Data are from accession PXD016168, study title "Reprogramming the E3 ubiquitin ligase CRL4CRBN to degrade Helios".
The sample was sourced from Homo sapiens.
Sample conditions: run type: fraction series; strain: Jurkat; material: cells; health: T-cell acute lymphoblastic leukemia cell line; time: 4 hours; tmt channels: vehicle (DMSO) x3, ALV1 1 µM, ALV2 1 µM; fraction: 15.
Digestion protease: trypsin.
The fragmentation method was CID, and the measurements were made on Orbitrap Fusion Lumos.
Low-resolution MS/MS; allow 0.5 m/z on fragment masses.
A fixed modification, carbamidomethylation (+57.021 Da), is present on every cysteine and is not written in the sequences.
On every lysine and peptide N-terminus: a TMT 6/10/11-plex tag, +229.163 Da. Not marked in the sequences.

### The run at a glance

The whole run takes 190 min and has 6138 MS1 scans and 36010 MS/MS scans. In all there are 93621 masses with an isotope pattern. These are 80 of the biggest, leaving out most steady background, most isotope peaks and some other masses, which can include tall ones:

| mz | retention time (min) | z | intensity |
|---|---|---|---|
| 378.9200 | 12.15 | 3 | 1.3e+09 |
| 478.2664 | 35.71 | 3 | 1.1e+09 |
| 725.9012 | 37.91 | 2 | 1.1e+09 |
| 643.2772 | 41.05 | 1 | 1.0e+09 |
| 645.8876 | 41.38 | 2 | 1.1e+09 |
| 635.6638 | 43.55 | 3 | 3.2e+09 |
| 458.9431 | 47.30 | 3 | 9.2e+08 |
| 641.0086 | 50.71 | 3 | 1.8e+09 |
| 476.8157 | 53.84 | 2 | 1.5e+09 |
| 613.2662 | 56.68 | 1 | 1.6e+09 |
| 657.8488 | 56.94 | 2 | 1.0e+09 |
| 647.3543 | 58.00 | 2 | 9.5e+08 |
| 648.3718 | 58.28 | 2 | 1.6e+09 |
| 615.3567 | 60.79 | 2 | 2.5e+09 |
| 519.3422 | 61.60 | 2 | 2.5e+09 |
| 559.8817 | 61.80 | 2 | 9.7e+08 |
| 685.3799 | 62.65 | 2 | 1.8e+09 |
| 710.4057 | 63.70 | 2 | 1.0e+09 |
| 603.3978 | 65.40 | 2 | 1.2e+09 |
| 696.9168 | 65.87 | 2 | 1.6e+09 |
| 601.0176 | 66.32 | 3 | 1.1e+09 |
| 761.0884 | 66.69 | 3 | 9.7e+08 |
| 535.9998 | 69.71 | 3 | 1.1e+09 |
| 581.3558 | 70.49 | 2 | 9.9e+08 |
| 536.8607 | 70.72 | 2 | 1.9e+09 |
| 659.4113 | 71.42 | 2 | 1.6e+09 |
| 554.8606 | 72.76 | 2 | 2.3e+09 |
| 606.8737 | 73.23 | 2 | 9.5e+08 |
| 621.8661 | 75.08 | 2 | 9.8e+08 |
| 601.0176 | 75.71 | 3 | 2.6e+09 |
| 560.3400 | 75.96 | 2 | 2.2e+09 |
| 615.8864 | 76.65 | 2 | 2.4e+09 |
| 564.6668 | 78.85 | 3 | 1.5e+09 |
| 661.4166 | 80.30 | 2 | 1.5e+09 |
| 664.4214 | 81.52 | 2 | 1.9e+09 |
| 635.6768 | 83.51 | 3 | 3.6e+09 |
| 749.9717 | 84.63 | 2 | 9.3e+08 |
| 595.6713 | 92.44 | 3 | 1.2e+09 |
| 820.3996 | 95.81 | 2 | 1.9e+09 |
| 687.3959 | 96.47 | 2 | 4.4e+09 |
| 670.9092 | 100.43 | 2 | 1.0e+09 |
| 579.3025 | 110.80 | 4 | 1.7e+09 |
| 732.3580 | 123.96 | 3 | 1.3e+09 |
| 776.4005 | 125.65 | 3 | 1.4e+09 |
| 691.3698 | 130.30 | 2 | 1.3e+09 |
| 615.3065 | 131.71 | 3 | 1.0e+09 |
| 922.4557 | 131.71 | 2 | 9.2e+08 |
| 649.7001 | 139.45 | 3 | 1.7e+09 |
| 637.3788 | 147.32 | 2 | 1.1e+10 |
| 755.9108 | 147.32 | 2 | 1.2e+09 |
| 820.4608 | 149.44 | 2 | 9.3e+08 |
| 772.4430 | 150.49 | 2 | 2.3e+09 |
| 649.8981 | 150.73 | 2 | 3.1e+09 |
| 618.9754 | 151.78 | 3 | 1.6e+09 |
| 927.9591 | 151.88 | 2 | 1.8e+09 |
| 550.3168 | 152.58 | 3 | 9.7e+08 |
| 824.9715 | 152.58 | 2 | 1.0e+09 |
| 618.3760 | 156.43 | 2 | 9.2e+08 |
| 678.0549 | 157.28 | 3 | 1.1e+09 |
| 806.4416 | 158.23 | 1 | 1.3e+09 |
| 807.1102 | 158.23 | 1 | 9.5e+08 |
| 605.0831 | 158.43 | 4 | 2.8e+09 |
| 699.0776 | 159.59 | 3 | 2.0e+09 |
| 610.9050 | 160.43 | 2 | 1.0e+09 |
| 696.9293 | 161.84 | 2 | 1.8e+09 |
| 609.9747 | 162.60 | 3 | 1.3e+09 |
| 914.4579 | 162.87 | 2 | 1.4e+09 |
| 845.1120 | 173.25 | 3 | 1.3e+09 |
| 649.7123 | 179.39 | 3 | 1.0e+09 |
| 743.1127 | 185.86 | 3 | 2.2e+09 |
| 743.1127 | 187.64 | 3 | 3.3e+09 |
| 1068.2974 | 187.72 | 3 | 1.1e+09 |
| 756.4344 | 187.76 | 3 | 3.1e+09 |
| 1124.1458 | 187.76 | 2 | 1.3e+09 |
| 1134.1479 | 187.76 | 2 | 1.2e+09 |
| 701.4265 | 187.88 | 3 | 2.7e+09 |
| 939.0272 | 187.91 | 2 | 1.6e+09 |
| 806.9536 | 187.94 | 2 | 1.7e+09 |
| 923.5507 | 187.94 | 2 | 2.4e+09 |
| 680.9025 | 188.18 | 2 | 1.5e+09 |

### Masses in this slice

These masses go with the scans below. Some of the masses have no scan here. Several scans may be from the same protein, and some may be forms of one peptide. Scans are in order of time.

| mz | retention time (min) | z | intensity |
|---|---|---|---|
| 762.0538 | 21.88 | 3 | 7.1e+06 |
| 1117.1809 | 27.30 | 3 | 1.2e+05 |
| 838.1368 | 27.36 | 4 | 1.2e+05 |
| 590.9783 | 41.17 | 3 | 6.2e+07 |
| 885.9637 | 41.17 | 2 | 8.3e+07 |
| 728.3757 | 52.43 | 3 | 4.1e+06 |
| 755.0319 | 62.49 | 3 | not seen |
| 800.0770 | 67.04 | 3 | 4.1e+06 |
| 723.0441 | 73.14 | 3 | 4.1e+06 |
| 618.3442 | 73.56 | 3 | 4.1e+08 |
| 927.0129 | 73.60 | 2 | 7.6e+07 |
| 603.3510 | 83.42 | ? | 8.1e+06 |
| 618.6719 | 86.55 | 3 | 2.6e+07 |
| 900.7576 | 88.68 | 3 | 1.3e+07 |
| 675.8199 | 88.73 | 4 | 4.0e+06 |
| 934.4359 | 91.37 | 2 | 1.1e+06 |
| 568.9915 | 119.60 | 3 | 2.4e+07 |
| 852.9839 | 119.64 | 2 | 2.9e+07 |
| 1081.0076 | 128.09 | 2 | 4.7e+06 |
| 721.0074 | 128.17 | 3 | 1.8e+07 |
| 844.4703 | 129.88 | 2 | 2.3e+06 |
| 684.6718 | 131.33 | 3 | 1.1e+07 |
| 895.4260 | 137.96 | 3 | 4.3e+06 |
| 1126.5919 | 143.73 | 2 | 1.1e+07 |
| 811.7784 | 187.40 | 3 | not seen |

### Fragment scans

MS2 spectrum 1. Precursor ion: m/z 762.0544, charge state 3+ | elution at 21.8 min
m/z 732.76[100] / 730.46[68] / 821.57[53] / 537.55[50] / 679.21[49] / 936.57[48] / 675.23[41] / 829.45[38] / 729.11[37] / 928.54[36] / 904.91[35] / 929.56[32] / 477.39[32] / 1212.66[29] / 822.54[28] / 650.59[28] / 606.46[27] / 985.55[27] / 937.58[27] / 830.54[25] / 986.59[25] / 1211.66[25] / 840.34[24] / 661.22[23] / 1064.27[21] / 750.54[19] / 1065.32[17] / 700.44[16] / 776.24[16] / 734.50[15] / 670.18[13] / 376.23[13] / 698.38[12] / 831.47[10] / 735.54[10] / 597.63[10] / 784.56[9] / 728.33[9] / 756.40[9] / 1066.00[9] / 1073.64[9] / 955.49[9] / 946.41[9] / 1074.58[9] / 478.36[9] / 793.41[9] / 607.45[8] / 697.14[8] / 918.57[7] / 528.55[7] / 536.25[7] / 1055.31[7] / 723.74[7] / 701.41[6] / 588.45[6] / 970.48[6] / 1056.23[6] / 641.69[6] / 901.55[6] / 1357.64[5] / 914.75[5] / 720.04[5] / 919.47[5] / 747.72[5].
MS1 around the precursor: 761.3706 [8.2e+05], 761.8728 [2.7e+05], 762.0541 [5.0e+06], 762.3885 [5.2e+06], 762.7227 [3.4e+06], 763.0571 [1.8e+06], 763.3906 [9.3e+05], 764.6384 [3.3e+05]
Assigned peaks:
376.23 y1
477.39 y2
478.36 y2 13C
537.55 y7(2+)
588.45 y3-18
606.46 y3
607.45 y3 13C
650.59 y9(2+)
675.23 b10(2+)
679.21 y10(2+)
700.44 b4
701.41 b4 13C
728.33 y11(2+)
732.76 b11(2+)
734.50 y4
756.40 precursor-18(3+)
776.24 b12(2+)
821.57 y5
822.54 y5 13C
829.45 b5
830.54 b5 13C
840.34 b13(2+)
904.91 b14(2+)
914.75 y14(2+)
918.57 y6-18
928.54 b6
936.57 y6
937.58 y6 13C
985.55 b7
1073.64 y7
1211.66 b9
Candidates, best first:
- VQNEEVGPEHDSQETK: 0.99

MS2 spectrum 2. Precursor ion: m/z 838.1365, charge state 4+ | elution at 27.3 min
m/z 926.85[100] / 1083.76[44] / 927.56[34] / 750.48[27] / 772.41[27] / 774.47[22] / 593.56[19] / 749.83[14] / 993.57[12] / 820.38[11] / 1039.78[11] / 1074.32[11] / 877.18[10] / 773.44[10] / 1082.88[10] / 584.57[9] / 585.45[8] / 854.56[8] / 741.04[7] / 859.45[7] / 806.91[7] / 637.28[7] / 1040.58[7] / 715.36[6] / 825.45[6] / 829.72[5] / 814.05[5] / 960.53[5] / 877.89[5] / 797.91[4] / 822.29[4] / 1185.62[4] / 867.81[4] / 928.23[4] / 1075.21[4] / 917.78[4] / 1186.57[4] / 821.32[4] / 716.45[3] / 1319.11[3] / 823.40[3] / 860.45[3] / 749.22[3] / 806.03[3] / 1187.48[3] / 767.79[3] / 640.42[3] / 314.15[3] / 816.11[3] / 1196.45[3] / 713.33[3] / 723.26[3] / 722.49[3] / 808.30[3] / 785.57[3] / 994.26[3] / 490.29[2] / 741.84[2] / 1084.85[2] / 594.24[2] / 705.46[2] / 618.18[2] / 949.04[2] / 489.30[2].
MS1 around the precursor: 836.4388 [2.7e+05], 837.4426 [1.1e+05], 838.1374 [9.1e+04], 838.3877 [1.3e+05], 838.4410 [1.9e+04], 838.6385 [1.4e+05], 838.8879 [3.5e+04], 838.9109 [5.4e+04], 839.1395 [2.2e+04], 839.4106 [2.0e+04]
Assigned peaks:
489.30 y4
593.56 y11(2+)
618.18 y5
715.36 y6
716.45 y6 13C
749.83 y14(2+)
772.41 y7
773.44 y7 13C
859.45 y8
860.45 y8 13C
877.18 b14(2+)
926.85 b15(2+)
960.53 y9
1039.78 b17(2+)
1074.32 b18-18(2+)
1082.88 b18(2+)
1185.62 y11
1186.57 y11 13C
Candidates, best first:
- SSEEVDGQHPAQEEVPESPQTSGPEAENR: 0.90

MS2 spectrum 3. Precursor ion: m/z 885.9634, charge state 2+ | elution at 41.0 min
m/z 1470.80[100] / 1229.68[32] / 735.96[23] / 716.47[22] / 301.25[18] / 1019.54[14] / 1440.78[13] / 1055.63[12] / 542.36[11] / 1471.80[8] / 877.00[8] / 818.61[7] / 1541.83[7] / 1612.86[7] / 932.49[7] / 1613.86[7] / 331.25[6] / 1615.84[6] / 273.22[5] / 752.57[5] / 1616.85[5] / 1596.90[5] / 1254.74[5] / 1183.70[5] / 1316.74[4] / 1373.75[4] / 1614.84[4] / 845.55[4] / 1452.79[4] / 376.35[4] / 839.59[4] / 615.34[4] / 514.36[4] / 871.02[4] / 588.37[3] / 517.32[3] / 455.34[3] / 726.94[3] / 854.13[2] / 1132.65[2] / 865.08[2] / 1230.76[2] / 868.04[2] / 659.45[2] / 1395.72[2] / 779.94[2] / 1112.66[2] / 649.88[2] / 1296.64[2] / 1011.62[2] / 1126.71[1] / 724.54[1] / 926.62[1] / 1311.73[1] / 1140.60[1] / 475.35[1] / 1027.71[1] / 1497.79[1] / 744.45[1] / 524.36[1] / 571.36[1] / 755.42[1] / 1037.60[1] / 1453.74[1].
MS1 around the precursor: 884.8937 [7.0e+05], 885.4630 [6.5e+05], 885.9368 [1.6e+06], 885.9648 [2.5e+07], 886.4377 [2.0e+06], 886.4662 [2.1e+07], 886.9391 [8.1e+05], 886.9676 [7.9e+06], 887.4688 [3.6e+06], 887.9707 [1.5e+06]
Assigned peaks:
273.22 a1
301.25 b1
331.25 y3
455.34 b3
514.36 a4
517.32 y5
524.36 b4-18
542.36 b4
588.37 y6
615.34 y13(2+)
659.45 y7
716.47 y8
726.94 y16-18(2+)
735.96 y16(2+)
752.57 b6
839.59 b7
845.55 y9
877.00 precursor-18(2+)
926.62 b8
932.49 y10
1019.54 y11
1037.60 b9-18
1055.63 b9
1112.66 b10
1132.65 y12
1183.70 b11
1229.68 y13
1230.76 y13 13C
1254.74 b12
1311.73 b13
1316.74 y14
1373.75 y15
1440.78 b14
1452.79 y16-18
1470.80 y16
1471.80 y16 13C
1497.79 b15
1596.90 b16
Candidates, best first:
- APGSPLSSEGAAGEGVR: 0.99

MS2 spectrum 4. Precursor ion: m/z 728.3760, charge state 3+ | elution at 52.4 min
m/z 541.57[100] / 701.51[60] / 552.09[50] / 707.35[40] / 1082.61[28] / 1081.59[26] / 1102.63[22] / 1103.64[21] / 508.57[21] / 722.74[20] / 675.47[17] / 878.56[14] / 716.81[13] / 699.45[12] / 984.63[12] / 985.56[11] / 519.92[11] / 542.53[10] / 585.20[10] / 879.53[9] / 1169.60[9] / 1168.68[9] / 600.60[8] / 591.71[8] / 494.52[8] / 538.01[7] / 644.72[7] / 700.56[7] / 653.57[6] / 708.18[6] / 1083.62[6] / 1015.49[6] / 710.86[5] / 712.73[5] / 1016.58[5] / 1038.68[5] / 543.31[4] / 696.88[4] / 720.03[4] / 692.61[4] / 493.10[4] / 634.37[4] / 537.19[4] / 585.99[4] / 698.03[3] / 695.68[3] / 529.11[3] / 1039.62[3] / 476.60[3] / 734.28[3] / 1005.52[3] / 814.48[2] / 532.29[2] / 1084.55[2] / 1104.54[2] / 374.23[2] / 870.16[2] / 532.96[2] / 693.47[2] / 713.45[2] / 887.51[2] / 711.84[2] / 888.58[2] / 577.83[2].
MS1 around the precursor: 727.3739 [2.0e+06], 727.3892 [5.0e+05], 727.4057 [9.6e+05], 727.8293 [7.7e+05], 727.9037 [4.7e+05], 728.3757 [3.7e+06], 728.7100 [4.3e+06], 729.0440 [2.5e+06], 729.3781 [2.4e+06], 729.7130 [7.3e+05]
Assigned peaks:
508.57 b7(2+)
541.57 y11(2+)
552.09 b8(2+)
585.20 y12(2+)
600.60 b9(2+)
634.37 b4
653.57 y13(2+)
692.61 b11(2+)
699.45 y7
700.56 y7 13C
722.74 precursor-18(3+)
878.56 b6
879.53 b6 13C
887.51 y9
984.63 y10
1081.59 y11
1102.63 b8
1168.68 y12
Candidates, best first:
- AM(+15.99)VSPFHSPPSTPSSPGVR: 0.90

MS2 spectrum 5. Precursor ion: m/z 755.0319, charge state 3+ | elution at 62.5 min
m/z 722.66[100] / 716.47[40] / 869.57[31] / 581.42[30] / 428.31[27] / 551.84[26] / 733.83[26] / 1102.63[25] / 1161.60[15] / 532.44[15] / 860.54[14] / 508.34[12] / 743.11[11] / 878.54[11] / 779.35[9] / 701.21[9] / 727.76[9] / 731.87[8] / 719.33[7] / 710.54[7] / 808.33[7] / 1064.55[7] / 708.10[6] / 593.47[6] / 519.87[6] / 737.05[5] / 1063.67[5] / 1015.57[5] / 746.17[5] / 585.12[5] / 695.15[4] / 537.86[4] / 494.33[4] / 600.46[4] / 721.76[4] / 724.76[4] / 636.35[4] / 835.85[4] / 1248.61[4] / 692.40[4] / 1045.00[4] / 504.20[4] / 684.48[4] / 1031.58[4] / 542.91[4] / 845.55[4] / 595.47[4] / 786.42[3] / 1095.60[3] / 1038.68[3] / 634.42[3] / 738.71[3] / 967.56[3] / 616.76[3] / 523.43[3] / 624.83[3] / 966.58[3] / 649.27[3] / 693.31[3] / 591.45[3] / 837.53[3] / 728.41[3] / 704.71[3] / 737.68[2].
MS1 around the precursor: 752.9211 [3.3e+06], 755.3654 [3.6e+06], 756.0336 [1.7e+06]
Relative to scan 4, this peptide measures about 79.97 Da heavier. The peaks in common include scan 4's b4, b6, b7(2+), b8, b8(2+) and b11(2+). Shifted by that mass, divided by the ion's charge: that scan's y7 to 779.35, y9 to 967.56, y10 to 1064.55, y11 to 1161.60, y11(2+) to 581.42.
Assigned peaks:
428.31 y4
508.34 b7(2+)
532.44 y11-98(2+)
551.84 b8(2+)
581.42 y11(2+)
595.47 y5
624.83 y12(2+)
634.42 b4
692.40 b11(2+)
722.66 precursor-98(3+)
733.83 b12-18(2+)
743.11 b12(2+)
779.35 y7
860.54 b6-18
869.57 b15-98(2+)
878.54 b6
966.58 y10-98
967.56 y9
1015.57 b7
1045.00 b18(2+)
1063.67 y11-98
1064.55 y10
1102.63 b8
1161.60 y11
1248.61 y12
Candidates, best first:
- AM(+15.99)VSPFHSPPSTPSS(+79.97)PGVR: 0.90
- AM(+15.99)VSPFHSPPSTPS(+79.97)SPGVR: 0.05
The fragments leave the site open.

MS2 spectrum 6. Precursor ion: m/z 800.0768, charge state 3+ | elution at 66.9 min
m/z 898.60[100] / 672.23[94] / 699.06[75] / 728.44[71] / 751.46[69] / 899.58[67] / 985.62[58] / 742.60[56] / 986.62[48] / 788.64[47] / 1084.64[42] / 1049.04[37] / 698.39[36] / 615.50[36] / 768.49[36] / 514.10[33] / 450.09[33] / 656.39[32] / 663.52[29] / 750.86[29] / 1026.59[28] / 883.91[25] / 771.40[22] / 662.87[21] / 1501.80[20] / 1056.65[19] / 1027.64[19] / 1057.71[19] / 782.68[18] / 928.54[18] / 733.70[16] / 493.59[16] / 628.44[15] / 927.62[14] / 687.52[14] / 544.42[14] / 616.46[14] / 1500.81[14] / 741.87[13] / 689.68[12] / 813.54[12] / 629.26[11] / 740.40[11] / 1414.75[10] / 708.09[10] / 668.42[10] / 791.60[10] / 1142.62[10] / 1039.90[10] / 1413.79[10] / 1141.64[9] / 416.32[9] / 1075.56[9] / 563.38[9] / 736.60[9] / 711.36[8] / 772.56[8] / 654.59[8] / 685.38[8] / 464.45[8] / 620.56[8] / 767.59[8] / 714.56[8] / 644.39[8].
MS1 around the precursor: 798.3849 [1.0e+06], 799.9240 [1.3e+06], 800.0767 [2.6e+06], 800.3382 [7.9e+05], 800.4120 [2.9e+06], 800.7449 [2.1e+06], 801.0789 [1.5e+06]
Assigned peaks:
416.32 y4
450.09 y9(2+)
464.45 b7(2+)
493.59 y10(2+)
544.42 y5
563.38 y12-18(2+)
615.50 y6
616.46 y6 13C
620.56 y13-18(2+)
628.44 b4
662.87 b11-18(2+)
672.23 b11(2+)
698.39 b12-18(2+)
714.56 y7
736.60 y15(2+)
750.86 b13(2+)
813.54 b6
898.60 y9
899.58 y9 13C
927.62 b7 or y19-18(2+)
985.62 y10
1026.59 b8
1027.64 b8 13C
1056.65 y11
1141.64 b9
1413.79 b12
1414.75 b12 13C
1500.81 b13
Candidates, best first:
- PAETNANVDNSASPSVAQLAGR: 0.99

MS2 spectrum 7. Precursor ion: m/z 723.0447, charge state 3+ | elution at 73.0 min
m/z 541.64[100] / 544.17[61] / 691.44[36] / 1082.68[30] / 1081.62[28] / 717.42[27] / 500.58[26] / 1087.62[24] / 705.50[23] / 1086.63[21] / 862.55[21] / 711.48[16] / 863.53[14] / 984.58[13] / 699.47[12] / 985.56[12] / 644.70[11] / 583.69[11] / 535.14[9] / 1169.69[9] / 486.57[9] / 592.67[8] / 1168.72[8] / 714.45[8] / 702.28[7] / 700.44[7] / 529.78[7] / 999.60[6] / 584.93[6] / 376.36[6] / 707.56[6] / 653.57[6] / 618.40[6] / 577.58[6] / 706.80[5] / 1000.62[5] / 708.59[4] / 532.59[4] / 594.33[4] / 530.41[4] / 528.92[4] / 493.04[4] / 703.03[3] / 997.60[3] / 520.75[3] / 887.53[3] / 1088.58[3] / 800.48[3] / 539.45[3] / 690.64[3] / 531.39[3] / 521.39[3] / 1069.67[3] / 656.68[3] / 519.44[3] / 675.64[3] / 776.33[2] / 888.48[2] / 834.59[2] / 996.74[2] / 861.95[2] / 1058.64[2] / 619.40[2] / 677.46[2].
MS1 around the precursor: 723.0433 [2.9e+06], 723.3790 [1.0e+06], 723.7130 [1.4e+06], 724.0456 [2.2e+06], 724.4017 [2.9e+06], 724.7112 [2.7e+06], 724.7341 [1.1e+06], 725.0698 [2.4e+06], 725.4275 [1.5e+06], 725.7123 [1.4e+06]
Compared with scan 4, this peptide measures about 15.99 Da lighter. The peaks in common include that scan's y7, y9, y10, y11, y11(2+), y12 and y13(2+). Shifted by that mass, divided by the ion's charge: scan 4's b4 to 618.40, b6 to 862.55, b7(2+) to 500.58, b8 to 1086.63, b8(2+) to 544.17.
Assigned peaks:
500.58 b7(2+)
541.64 y11(2+)
544.17 b8(2+)
592.67 b9(2+)
618.40 b4
619.40 b4 13C
653.57 y13(2+)
699.47 y7
700.44 y7 13C
717.42 precursor-18(3+)
800.48 y8
834.59 a6
862.55 b6
863.53 b6 13C
887.53 y9
888.48 y9 13C
984.58 y10
999.60 b7
1000.62 b7 13C
1058.64 a8
1081.62 y11
1086.63 b8
1168.72 y12
Candidates, best first:
- AMVSPFHSPPSTPSSPGVR: 0.99

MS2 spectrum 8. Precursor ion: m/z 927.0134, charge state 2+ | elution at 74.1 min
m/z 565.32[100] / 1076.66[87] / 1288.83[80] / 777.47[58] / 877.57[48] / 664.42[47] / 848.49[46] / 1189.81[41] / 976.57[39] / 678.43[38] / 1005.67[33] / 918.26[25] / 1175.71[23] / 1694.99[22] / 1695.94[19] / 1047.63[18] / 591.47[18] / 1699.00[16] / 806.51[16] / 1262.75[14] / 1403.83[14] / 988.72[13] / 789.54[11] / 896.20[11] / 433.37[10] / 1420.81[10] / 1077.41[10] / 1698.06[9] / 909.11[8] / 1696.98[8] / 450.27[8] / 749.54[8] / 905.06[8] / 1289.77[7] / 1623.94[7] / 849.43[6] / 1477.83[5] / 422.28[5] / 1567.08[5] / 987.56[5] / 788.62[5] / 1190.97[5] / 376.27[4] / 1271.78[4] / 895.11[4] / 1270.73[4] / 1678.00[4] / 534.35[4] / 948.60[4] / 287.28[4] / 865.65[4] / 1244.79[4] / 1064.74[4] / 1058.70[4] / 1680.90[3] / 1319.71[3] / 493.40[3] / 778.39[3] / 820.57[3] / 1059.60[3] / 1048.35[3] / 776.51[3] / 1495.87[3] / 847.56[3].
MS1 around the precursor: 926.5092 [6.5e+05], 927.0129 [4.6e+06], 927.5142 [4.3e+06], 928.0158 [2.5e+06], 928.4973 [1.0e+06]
Assigned peaks:
287.28 b1
376.27 y1
422.28 a2
433.37 y2
450.27 b2
534.35 y3
565.32 b3
591.47 y4
664.42 b4
678.43 y5
749.54 a5
777.47 b5
778.39 b5 13C
788.62 y6-18
789.54 y6-17
806.51 y6
820.57 a6
848.49 b6
849.43 b6 13C
877.57 y7
918.26 precursor-18(2+)
948.60 a7
976.57 b7
987.56 y8-18
1005.67 y8
1047.63 b8
1058.70 y9-18
1076.66 y9
1175.71 b9
1189.81 y10
1190.97 y10 13C
1244.79 b10-18
1262.75 b10
1270.73 y11-18
1271.78 y11-17
1288.83 y11
1289.77 y11 13C
1319.71 b11
1403.83 y12
1420.81 b12
1477.83 b13
Candidates, best first:
- GYDVIAQAQSGTGK: 0.99

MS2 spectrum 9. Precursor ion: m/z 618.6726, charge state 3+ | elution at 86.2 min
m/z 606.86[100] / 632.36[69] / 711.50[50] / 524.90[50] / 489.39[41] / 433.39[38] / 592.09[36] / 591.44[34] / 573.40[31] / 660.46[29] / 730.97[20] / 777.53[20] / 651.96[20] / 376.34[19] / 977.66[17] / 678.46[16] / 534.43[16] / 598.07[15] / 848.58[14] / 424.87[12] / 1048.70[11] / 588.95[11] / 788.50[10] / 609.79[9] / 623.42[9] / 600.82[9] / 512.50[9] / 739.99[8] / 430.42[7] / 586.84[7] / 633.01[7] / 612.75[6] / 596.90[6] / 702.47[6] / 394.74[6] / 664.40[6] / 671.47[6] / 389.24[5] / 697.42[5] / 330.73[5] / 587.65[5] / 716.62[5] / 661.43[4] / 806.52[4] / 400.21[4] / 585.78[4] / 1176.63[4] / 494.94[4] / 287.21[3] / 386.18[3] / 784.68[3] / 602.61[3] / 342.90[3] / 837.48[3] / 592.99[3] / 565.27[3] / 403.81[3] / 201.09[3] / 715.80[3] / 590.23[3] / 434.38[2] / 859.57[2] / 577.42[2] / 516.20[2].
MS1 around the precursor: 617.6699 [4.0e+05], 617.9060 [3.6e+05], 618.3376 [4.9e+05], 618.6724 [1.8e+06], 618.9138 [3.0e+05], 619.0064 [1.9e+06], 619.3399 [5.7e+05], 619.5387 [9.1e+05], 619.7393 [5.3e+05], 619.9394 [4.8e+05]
Relative to scan 8, the neutral mass is about 0.98 Da heavier. The peaks in common include that scan's b5, b6, y1, y2, y3, y4, y5 and y6.
Assigned peaks:
287.21 b1
376.34 y1
403.81 y6(2+)
424.87 b6(2+)
433.39 y2
434.38 y2 13C
489.39 b7(2+)
524.90 b8(2+)
534.43 y3
565.27 b3
573.40 y4-18
588.95 b9(2+)
591.44 y4
623.42 b10-18(2+)
632.36 b10(2+)
651.96 b11-18(2+)
660.46 y5-18
664.40 b4
678.46 y5
711.50 b12(2+)
730.97 b13-18(2+)
739.99 b13(2+)
777.53 b5
784.68 y13(2+)
788.50 y6-18
806.52 y6
848.58 b6
859.57 y7-18
977.66 b7
1048.70 b8
1176.63 b9
Candidates, best first:
- GYDVIAQ(+0.98)AQSGTGK: 0.99

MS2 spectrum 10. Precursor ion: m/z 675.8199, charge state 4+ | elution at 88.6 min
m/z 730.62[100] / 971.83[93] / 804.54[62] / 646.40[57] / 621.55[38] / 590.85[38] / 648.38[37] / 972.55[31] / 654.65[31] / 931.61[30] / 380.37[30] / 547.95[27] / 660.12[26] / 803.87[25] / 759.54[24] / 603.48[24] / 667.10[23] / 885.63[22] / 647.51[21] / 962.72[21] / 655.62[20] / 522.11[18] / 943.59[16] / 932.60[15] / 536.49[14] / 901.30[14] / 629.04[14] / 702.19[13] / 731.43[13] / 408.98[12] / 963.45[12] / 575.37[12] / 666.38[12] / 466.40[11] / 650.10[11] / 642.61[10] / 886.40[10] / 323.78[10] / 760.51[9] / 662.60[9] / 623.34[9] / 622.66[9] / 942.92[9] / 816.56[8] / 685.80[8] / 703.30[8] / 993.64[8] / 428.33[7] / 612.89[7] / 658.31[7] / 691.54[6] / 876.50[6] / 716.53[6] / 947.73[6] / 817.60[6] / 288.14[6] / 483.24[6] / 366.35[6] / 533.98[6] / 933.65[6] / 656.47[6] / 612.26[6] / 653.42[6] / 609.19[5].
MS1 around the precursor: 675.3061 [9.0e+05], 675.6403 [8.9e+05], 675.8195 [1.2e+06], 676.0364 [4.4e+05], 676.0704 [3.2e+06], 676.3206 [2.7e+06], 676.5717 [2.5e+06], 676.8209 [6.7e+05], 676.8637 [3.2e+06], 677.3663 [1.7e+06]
Assigned peaks:
428.33 b2
536.49 y15(3+)
575.37 b3
590.85 y16(3+)
603.48 y6
621.55 b9(2+)
646.40 b4
647.51 b4 13C
648.38 y18(3+)
666.38 y12(2+)
702.19 y13(2+)
716.53 y7
730.62 y14(2+)
759.54 b5
760.51 b5 13C
803.87 y15(2+)
816.56 b6
876.50 y8
885.63 y16(2+)
931.61 b7
932.60 b7 13C
942.92 y17(2+)
947.73 y9
971.83 y18(2+)
Candidates, best first:
- VVM(+15.99)ALGDYM(+15.99)GASCHACIGGTNVR: 0.99

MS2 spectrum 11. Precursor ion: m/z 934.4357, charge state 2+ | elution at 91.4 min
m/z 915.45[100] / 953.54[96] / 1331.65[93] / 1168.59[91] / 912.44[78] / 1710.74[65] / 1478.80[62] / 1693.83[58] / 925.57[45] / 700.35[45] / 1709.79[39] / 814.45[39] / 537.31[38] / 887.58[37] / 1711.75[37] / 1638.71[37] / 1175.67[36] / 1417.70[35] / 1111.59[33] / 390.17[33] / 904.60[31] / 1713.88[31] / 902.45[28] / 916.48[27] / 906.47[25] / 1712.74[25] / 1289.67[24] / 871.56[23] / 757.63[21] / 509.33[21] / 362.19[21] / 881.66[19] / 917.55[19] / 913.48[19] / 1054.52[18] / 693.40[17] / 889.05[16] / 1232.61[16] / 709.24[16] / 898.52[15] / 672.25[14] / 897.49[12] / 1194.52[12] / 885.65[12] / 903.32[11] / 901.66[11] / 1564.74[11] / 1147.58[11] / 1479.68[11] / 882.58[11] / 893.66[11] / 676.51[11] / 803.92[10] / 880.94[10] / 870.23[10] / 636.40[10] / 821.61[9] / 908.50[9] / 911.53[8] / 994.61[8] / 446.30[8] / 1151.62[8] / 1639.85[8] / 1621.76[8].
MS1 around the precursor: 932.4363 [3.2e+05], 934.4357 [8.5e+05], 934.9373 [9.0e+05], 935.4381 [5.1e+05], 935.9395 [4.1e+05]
Assigned peaks:
362.19 a1
390.17 b1
509.33 a2
537.31 b2
636.40 y5
672.25 a3
693.40 y6
700.35 b3
814.45 b5
897.49 b6-18
915.45 b6
916.48 b6 13C
925.57 precursor-18(2+)
953.54 y8
994.61 b7-18
1054.52 y9
1111.59 y10
1147.58 a8
1151.62 y11-17
1168.59 y11
1175.67 b8
1232.61 b9
1289.67 b10
1331.65 y12
1417.70 b11
1478.80 y13
1479.68 y13 13C
1564.74 b12
1693.83 b13
Candidates, best first:
- CFYGGTPYGGQFER: 0.99

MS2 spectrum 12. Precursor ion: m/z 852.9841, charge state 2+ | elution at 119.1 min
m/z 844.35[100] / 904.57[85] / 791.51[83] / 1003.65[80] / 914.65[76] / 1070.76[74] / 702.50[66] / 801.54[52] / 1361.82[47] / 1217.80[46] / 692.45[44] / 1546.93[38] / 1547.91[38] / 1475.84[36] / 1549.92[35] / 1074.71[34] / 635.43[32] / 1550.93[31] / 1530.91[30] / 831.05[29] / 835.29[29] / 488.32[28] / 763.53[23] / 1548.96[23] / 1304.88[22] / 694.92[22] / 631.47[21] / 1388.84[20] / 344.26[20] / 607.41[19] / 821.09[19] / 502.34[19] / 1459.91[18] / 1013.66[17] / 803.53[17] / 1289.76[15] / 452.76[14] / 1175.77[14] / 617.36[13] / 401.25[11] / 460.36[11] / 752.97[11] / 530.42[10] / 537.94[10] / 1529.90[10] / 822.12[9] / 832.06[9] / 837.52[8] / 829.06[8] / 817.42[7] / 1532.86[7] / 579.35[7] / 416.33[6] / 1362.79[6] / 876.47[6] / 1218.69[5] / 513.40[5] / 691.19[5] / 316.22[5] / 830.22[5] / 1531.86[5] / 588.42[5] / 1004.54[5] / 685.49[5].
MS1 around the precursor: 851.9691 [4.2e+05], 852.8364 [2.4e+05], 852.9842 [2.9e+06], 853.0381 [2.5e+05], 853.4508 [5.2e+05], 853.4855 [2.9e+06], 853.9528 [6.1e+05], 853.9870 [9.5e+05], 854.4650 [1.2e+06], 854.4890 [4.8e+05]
Assigned peaks:
316.22 a1
344.26 b1
401.25 b2
416.33 y4
460.36 a3
488.32 b3
513.40 y5-17
530.42 y5
607.41 a4
617.36 b4-18
631.47 y6
635.43 b4
685.49 y7-17
692.45 b5
702.50 y7
763.53 a6
791.51 b6
801.54 y8
844.35 precursor-18(2+)
904.57 b7
914.65 y9
1003.65 b8
1004.54 b8 13C
1013.66 y10
1070.76 y11
1074.71 b9
1175.77 b10
1217.80 y12
1218.69 y12 13C
1289.76 b11
1304.88 y13
1361.82 y14
1362.79 y14 13C
1388.84 b12
1459.91 b13
1530.91 b14
1531.86 b14 13C
Candidates, best first:
- NGSFGVLVATNVAAR: 0.99

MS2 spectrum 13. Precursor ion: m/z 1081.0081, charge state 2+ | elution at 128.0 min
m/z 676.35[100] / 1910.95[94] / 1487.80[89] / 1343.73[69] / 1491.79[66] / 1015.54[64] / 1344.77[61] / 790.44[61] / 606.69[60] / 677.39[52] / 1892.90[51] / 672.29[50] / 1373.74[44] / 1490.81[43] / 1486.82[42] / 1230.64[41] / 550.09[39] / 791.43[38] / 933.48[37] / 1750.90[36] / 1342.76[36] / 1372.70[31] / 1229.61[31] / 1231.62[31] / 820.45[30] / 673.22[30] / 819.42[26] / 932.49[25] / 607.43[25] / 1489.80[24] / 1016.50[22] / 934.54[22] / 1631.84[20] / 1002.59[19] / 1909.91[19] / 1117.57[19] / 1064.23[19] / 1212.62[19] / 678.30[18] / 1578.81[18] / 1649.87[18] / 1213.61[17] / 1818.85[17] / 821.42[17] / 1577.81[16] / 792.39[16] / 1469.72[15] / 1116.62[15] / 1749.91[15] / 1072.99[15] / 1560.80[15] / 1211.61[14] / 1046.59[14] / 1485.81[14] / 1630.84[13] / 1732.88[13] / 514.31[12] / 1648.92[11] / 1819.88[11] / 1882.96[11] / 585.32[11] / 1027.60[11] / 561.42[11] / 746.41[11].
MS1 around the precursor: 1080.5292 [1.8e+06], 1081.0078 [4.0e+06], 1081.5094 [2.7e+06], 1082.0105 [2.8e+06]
Assigned peaks:
514.31 y4
561.42 b3
585.32 y5
672.29 y6
676.35 b4
677.39 b4 13C
790.44 b5
791.43 b5 13C
819.42 y7
932.49 y8
1015.54 b7
1016.50 b7 13C
1027.60 y9-18
1116.62 b8
1211.61 b9-18
1212.62 b9-17
1213.61 b9-17 13C
1229.61 b9
1342.76 b10
1485.81 y13
1489.80 b11
1630.84 b13-17
Candidates, best first:
- DSEDNPQTLLFSATCPH: 0.99

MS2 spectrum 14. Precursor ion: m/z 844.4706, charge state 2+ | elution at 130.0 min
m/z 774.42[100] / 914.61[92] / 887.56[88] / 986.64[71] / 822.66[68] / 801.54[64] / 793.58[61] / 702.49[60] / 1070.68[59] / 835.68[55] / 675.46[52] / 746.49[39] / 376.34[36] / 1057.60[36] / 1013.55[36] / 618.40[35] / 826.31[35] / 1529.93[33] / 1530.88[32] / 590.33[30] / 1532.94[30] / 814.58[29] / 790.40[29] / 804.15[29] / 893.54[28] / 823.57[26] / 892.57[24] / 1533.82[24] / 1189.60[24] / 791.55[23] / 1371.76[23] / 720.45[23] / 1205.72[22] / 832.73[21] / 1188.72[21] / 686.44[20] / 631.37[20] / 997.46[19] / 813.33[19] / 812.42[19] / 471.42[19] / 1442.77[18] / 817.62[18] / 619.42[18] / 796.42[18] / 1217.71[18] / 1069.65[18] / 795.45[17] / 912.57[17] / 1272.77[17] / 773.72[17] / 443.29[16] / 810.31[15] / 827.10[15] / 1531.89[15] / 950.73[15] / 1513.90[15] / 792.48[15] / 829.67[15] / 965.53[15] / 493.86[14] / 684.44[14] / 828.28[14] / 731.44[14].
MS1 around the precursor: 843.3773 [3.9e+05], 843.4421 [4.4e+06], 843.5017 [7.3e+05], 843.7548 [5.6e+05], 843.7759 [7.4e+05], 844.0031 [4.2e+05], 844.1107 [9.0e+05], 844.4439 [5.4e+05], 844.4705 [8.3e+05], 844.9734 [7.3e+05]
Against scan 12, this peptide measures about 17.03 Da lighter. Recurring here: that scan's y6, y7, y8, y9, y10, y11 and y12. Moved by the same mass: scan 12's b3 to 471.42, b4 to 618.40, b5 to 675.46, b6 to 774.42, b7 to 887.56.
Assigned peaks:
443.29 a3
471.42 b3
618.40 b4
619.42 b4 13C
631.37 y6
675.46 b5
684.44 y7-18
702.49 y7
746.49 a6
774.42 b6
801.54 y8
835.68 precursor-18(2+)
887.56 b7
914.61 y9
986.64 b8
1013.55 y10
1057.60 b9
1070.68 y11
1217.71 y12
1272.77 b11
1371.76 b12
1442.77 b13
1513.90 b14
Candidates, best first:
- N(-17.03)GSFGVLVATNVAAR: 0.70

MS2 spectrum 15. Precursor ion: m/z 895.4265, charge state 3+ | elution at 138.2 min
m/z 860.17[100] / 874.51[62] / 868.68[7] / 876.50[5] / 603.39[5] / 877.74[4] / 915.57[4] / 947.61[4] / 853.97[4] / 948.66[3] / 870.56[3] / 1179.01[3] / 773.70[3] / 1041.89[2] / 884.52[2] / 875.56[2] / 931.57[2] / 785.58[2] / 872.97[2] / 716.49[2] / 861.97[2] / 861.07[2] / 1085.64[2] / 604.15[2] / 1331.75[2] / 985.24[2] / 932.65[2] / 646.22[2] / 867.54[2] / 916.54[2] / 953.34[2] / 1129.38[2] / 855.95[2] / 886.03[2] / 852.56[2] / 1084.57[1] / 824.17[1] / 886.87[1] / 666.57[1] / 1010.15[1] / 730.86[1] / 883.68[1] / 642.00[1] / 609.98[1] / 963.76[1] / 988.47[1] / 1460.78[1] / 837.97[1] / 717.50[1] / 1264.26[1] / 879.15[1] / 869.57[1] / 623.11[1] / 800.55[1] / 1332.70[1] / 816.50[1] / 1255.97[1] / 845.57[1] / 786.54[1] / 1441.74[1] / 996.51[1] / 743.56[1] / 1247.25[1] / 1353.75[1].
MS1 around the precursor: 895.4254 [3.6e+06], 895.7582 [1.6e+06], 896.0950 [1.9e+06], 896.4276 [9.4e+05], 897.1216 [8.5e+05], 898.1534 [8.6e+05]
Compared with scan 10, this peptide measures about 15.99 Da lighter. The peaks in common include scan 10's b7, y6, y7, y8 and y9.
Assigned peaks:
603.39 y6
716.49 y7
717.50 y7 13C
876.50 y8
931.57 b7
947.61 y9
Candidates, best first:
- VVM(+15.99)ALGDYMGASCHACIGGTNVR: 0.75
- VVMALGDYM(+15.99)GASCHACIGGTNVR: 0.25
The fragments leave the site open.

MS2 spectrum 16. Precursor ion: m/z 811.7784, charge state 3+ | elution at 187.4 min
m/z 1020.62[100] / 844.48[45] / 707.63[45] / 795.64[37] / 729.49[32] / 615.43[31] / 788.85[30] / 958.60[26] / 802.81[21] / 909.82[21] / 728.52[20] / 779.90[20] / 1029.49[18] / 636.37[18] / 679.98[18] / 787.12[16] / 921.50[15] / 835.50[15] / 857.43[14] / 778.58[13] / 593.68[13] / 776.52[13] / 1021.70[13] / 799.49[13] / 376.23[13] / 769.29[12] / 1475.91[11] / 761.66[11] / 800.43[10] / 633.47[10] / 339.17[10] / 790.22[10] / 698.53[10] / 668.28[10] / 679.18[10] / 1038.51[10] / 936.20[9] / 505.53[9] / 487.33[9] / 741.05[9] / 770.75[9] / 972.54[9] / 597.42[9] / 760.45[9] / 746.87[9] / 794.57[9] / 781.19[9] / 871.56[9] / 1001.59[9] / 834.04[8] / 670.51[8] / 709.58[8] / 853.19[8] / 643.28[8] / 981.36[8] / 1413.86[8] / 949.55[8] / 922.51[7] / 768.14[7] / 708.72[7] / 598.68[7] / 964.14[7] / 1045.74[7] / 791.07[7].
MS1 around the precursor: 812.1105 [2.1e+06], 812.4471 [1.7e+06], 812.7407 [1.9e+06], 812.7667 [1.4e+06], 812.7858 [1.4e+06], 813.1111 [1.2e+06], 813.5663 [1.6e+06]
Assigned peaks: none
Candidates, best first: unknown

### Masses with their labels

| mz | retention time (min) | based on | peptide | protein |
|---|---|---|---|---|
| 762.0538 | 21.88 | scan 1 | VQNEEVGPEHDSQETK | RCSD1 |
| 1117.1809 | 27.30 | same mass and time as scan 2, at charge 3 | SSEEVDGQHPAQEEVPESPQTSGPEAENR | RCSD1 |
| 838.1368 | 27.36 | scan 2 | SSEEVDGQHPAQEEVPESPQTSGPEAENR | RCSD1 |
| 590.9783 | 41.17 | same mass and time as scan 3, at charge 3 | APGSPLSSEGAAGEGVR | RCSD1 |
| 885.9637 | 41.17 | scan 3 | APGSPLSSEGAAGEGVR | RCSD1 |
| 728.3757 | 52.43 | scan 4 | AM(+15.99)VSPFHSPPSTPSSPGVR | RCSD1 |
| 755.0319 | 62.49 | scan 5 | AM(+15.99)VSPFHSPPSTPSS(+79.97)PGVR (site uncertain) | RCSD1 |
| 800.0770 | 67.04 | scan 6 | PAETNANVDNSASPSVAQLAGR | RCSD1 |
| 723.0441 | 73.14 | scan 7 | AMVSPFHSPPSTPSSPGVR | RCSD1 |
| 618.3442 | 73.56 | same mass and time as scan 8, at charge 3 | GYDVIAQAQSGTGK | EIF4A1 (or a close relative) |
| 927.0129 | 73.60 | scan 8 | GYDVIAQAQSGTGK | EIF4A1 (or a close relative) |
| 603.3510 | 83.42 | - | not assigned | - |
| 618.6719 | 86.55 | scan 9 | GYDVIAQ(+0.98)AQSGTGK | EIF4A1 (or a close relative) |
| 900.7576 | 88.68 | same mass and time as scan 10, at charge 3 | VVM(+15.99)ALGDYM(+15.99)GASCHACIGGTNVR | EIF4A1 |
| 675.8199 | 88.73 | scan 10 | VVM(+15.99)ALGDYM(+15.99)GASCHACIGGTNVR | EIF4A1 |
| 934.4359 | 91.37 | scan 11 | CFYGGTPYGGQFER | DDX21 |
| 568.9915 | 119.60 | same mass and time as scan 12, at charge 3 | NGSFGVLVATNVAAR | DDX21 |
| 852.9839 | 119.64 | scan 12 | NGSFGVLVATNVAAR | DDX21 |
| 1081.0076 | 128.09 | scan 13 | DSEDNPQTLLFSATCPH | DDX21 |
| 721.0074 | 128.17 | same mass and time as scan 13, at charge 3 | DSEDNPQTLLFSATCPH | DDX21 |
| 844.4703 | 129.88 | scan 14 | N(-17.03)GSFGVLVATNVAAR (uncertain) | DDX21, if the peptide is right |
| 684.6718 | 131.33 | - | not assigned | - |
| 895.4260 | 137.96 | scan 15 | VVM(+15.99)ALGDYMGASCHACIGGTNVR (site uncertain) | EIF4A1 |
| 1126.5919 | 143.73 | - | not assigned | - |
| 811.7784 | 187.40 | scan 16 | not assigned | - |

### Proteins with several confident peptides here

- Scans 1, 2, 3, 4, 5, 6 and 7: 5 peptides of CapZ-interacting protein (RCSD1, Q6JBY9). These scans cover residues 5-26, 113-131, 213-229, 267-295 and 322-337 of its 416 residues.
- Scans 8, 9, 10 and 15: 2 peptides of Eukaryotic initiation factor 4A-I (EIF4A1, P60842). These scans cover residues 69-82 and 119-141 of its 406 residues. 1 of the peptides could also come from a close relative.
- Scans 11, 12 and 13: 3 peptides of Nucleolar RNA helicase 2 (DDX21, Q9NR30). These scans cover residues 291-304, 364-380 and 485-499 of its 783 residues. Scan 14 may belong here too.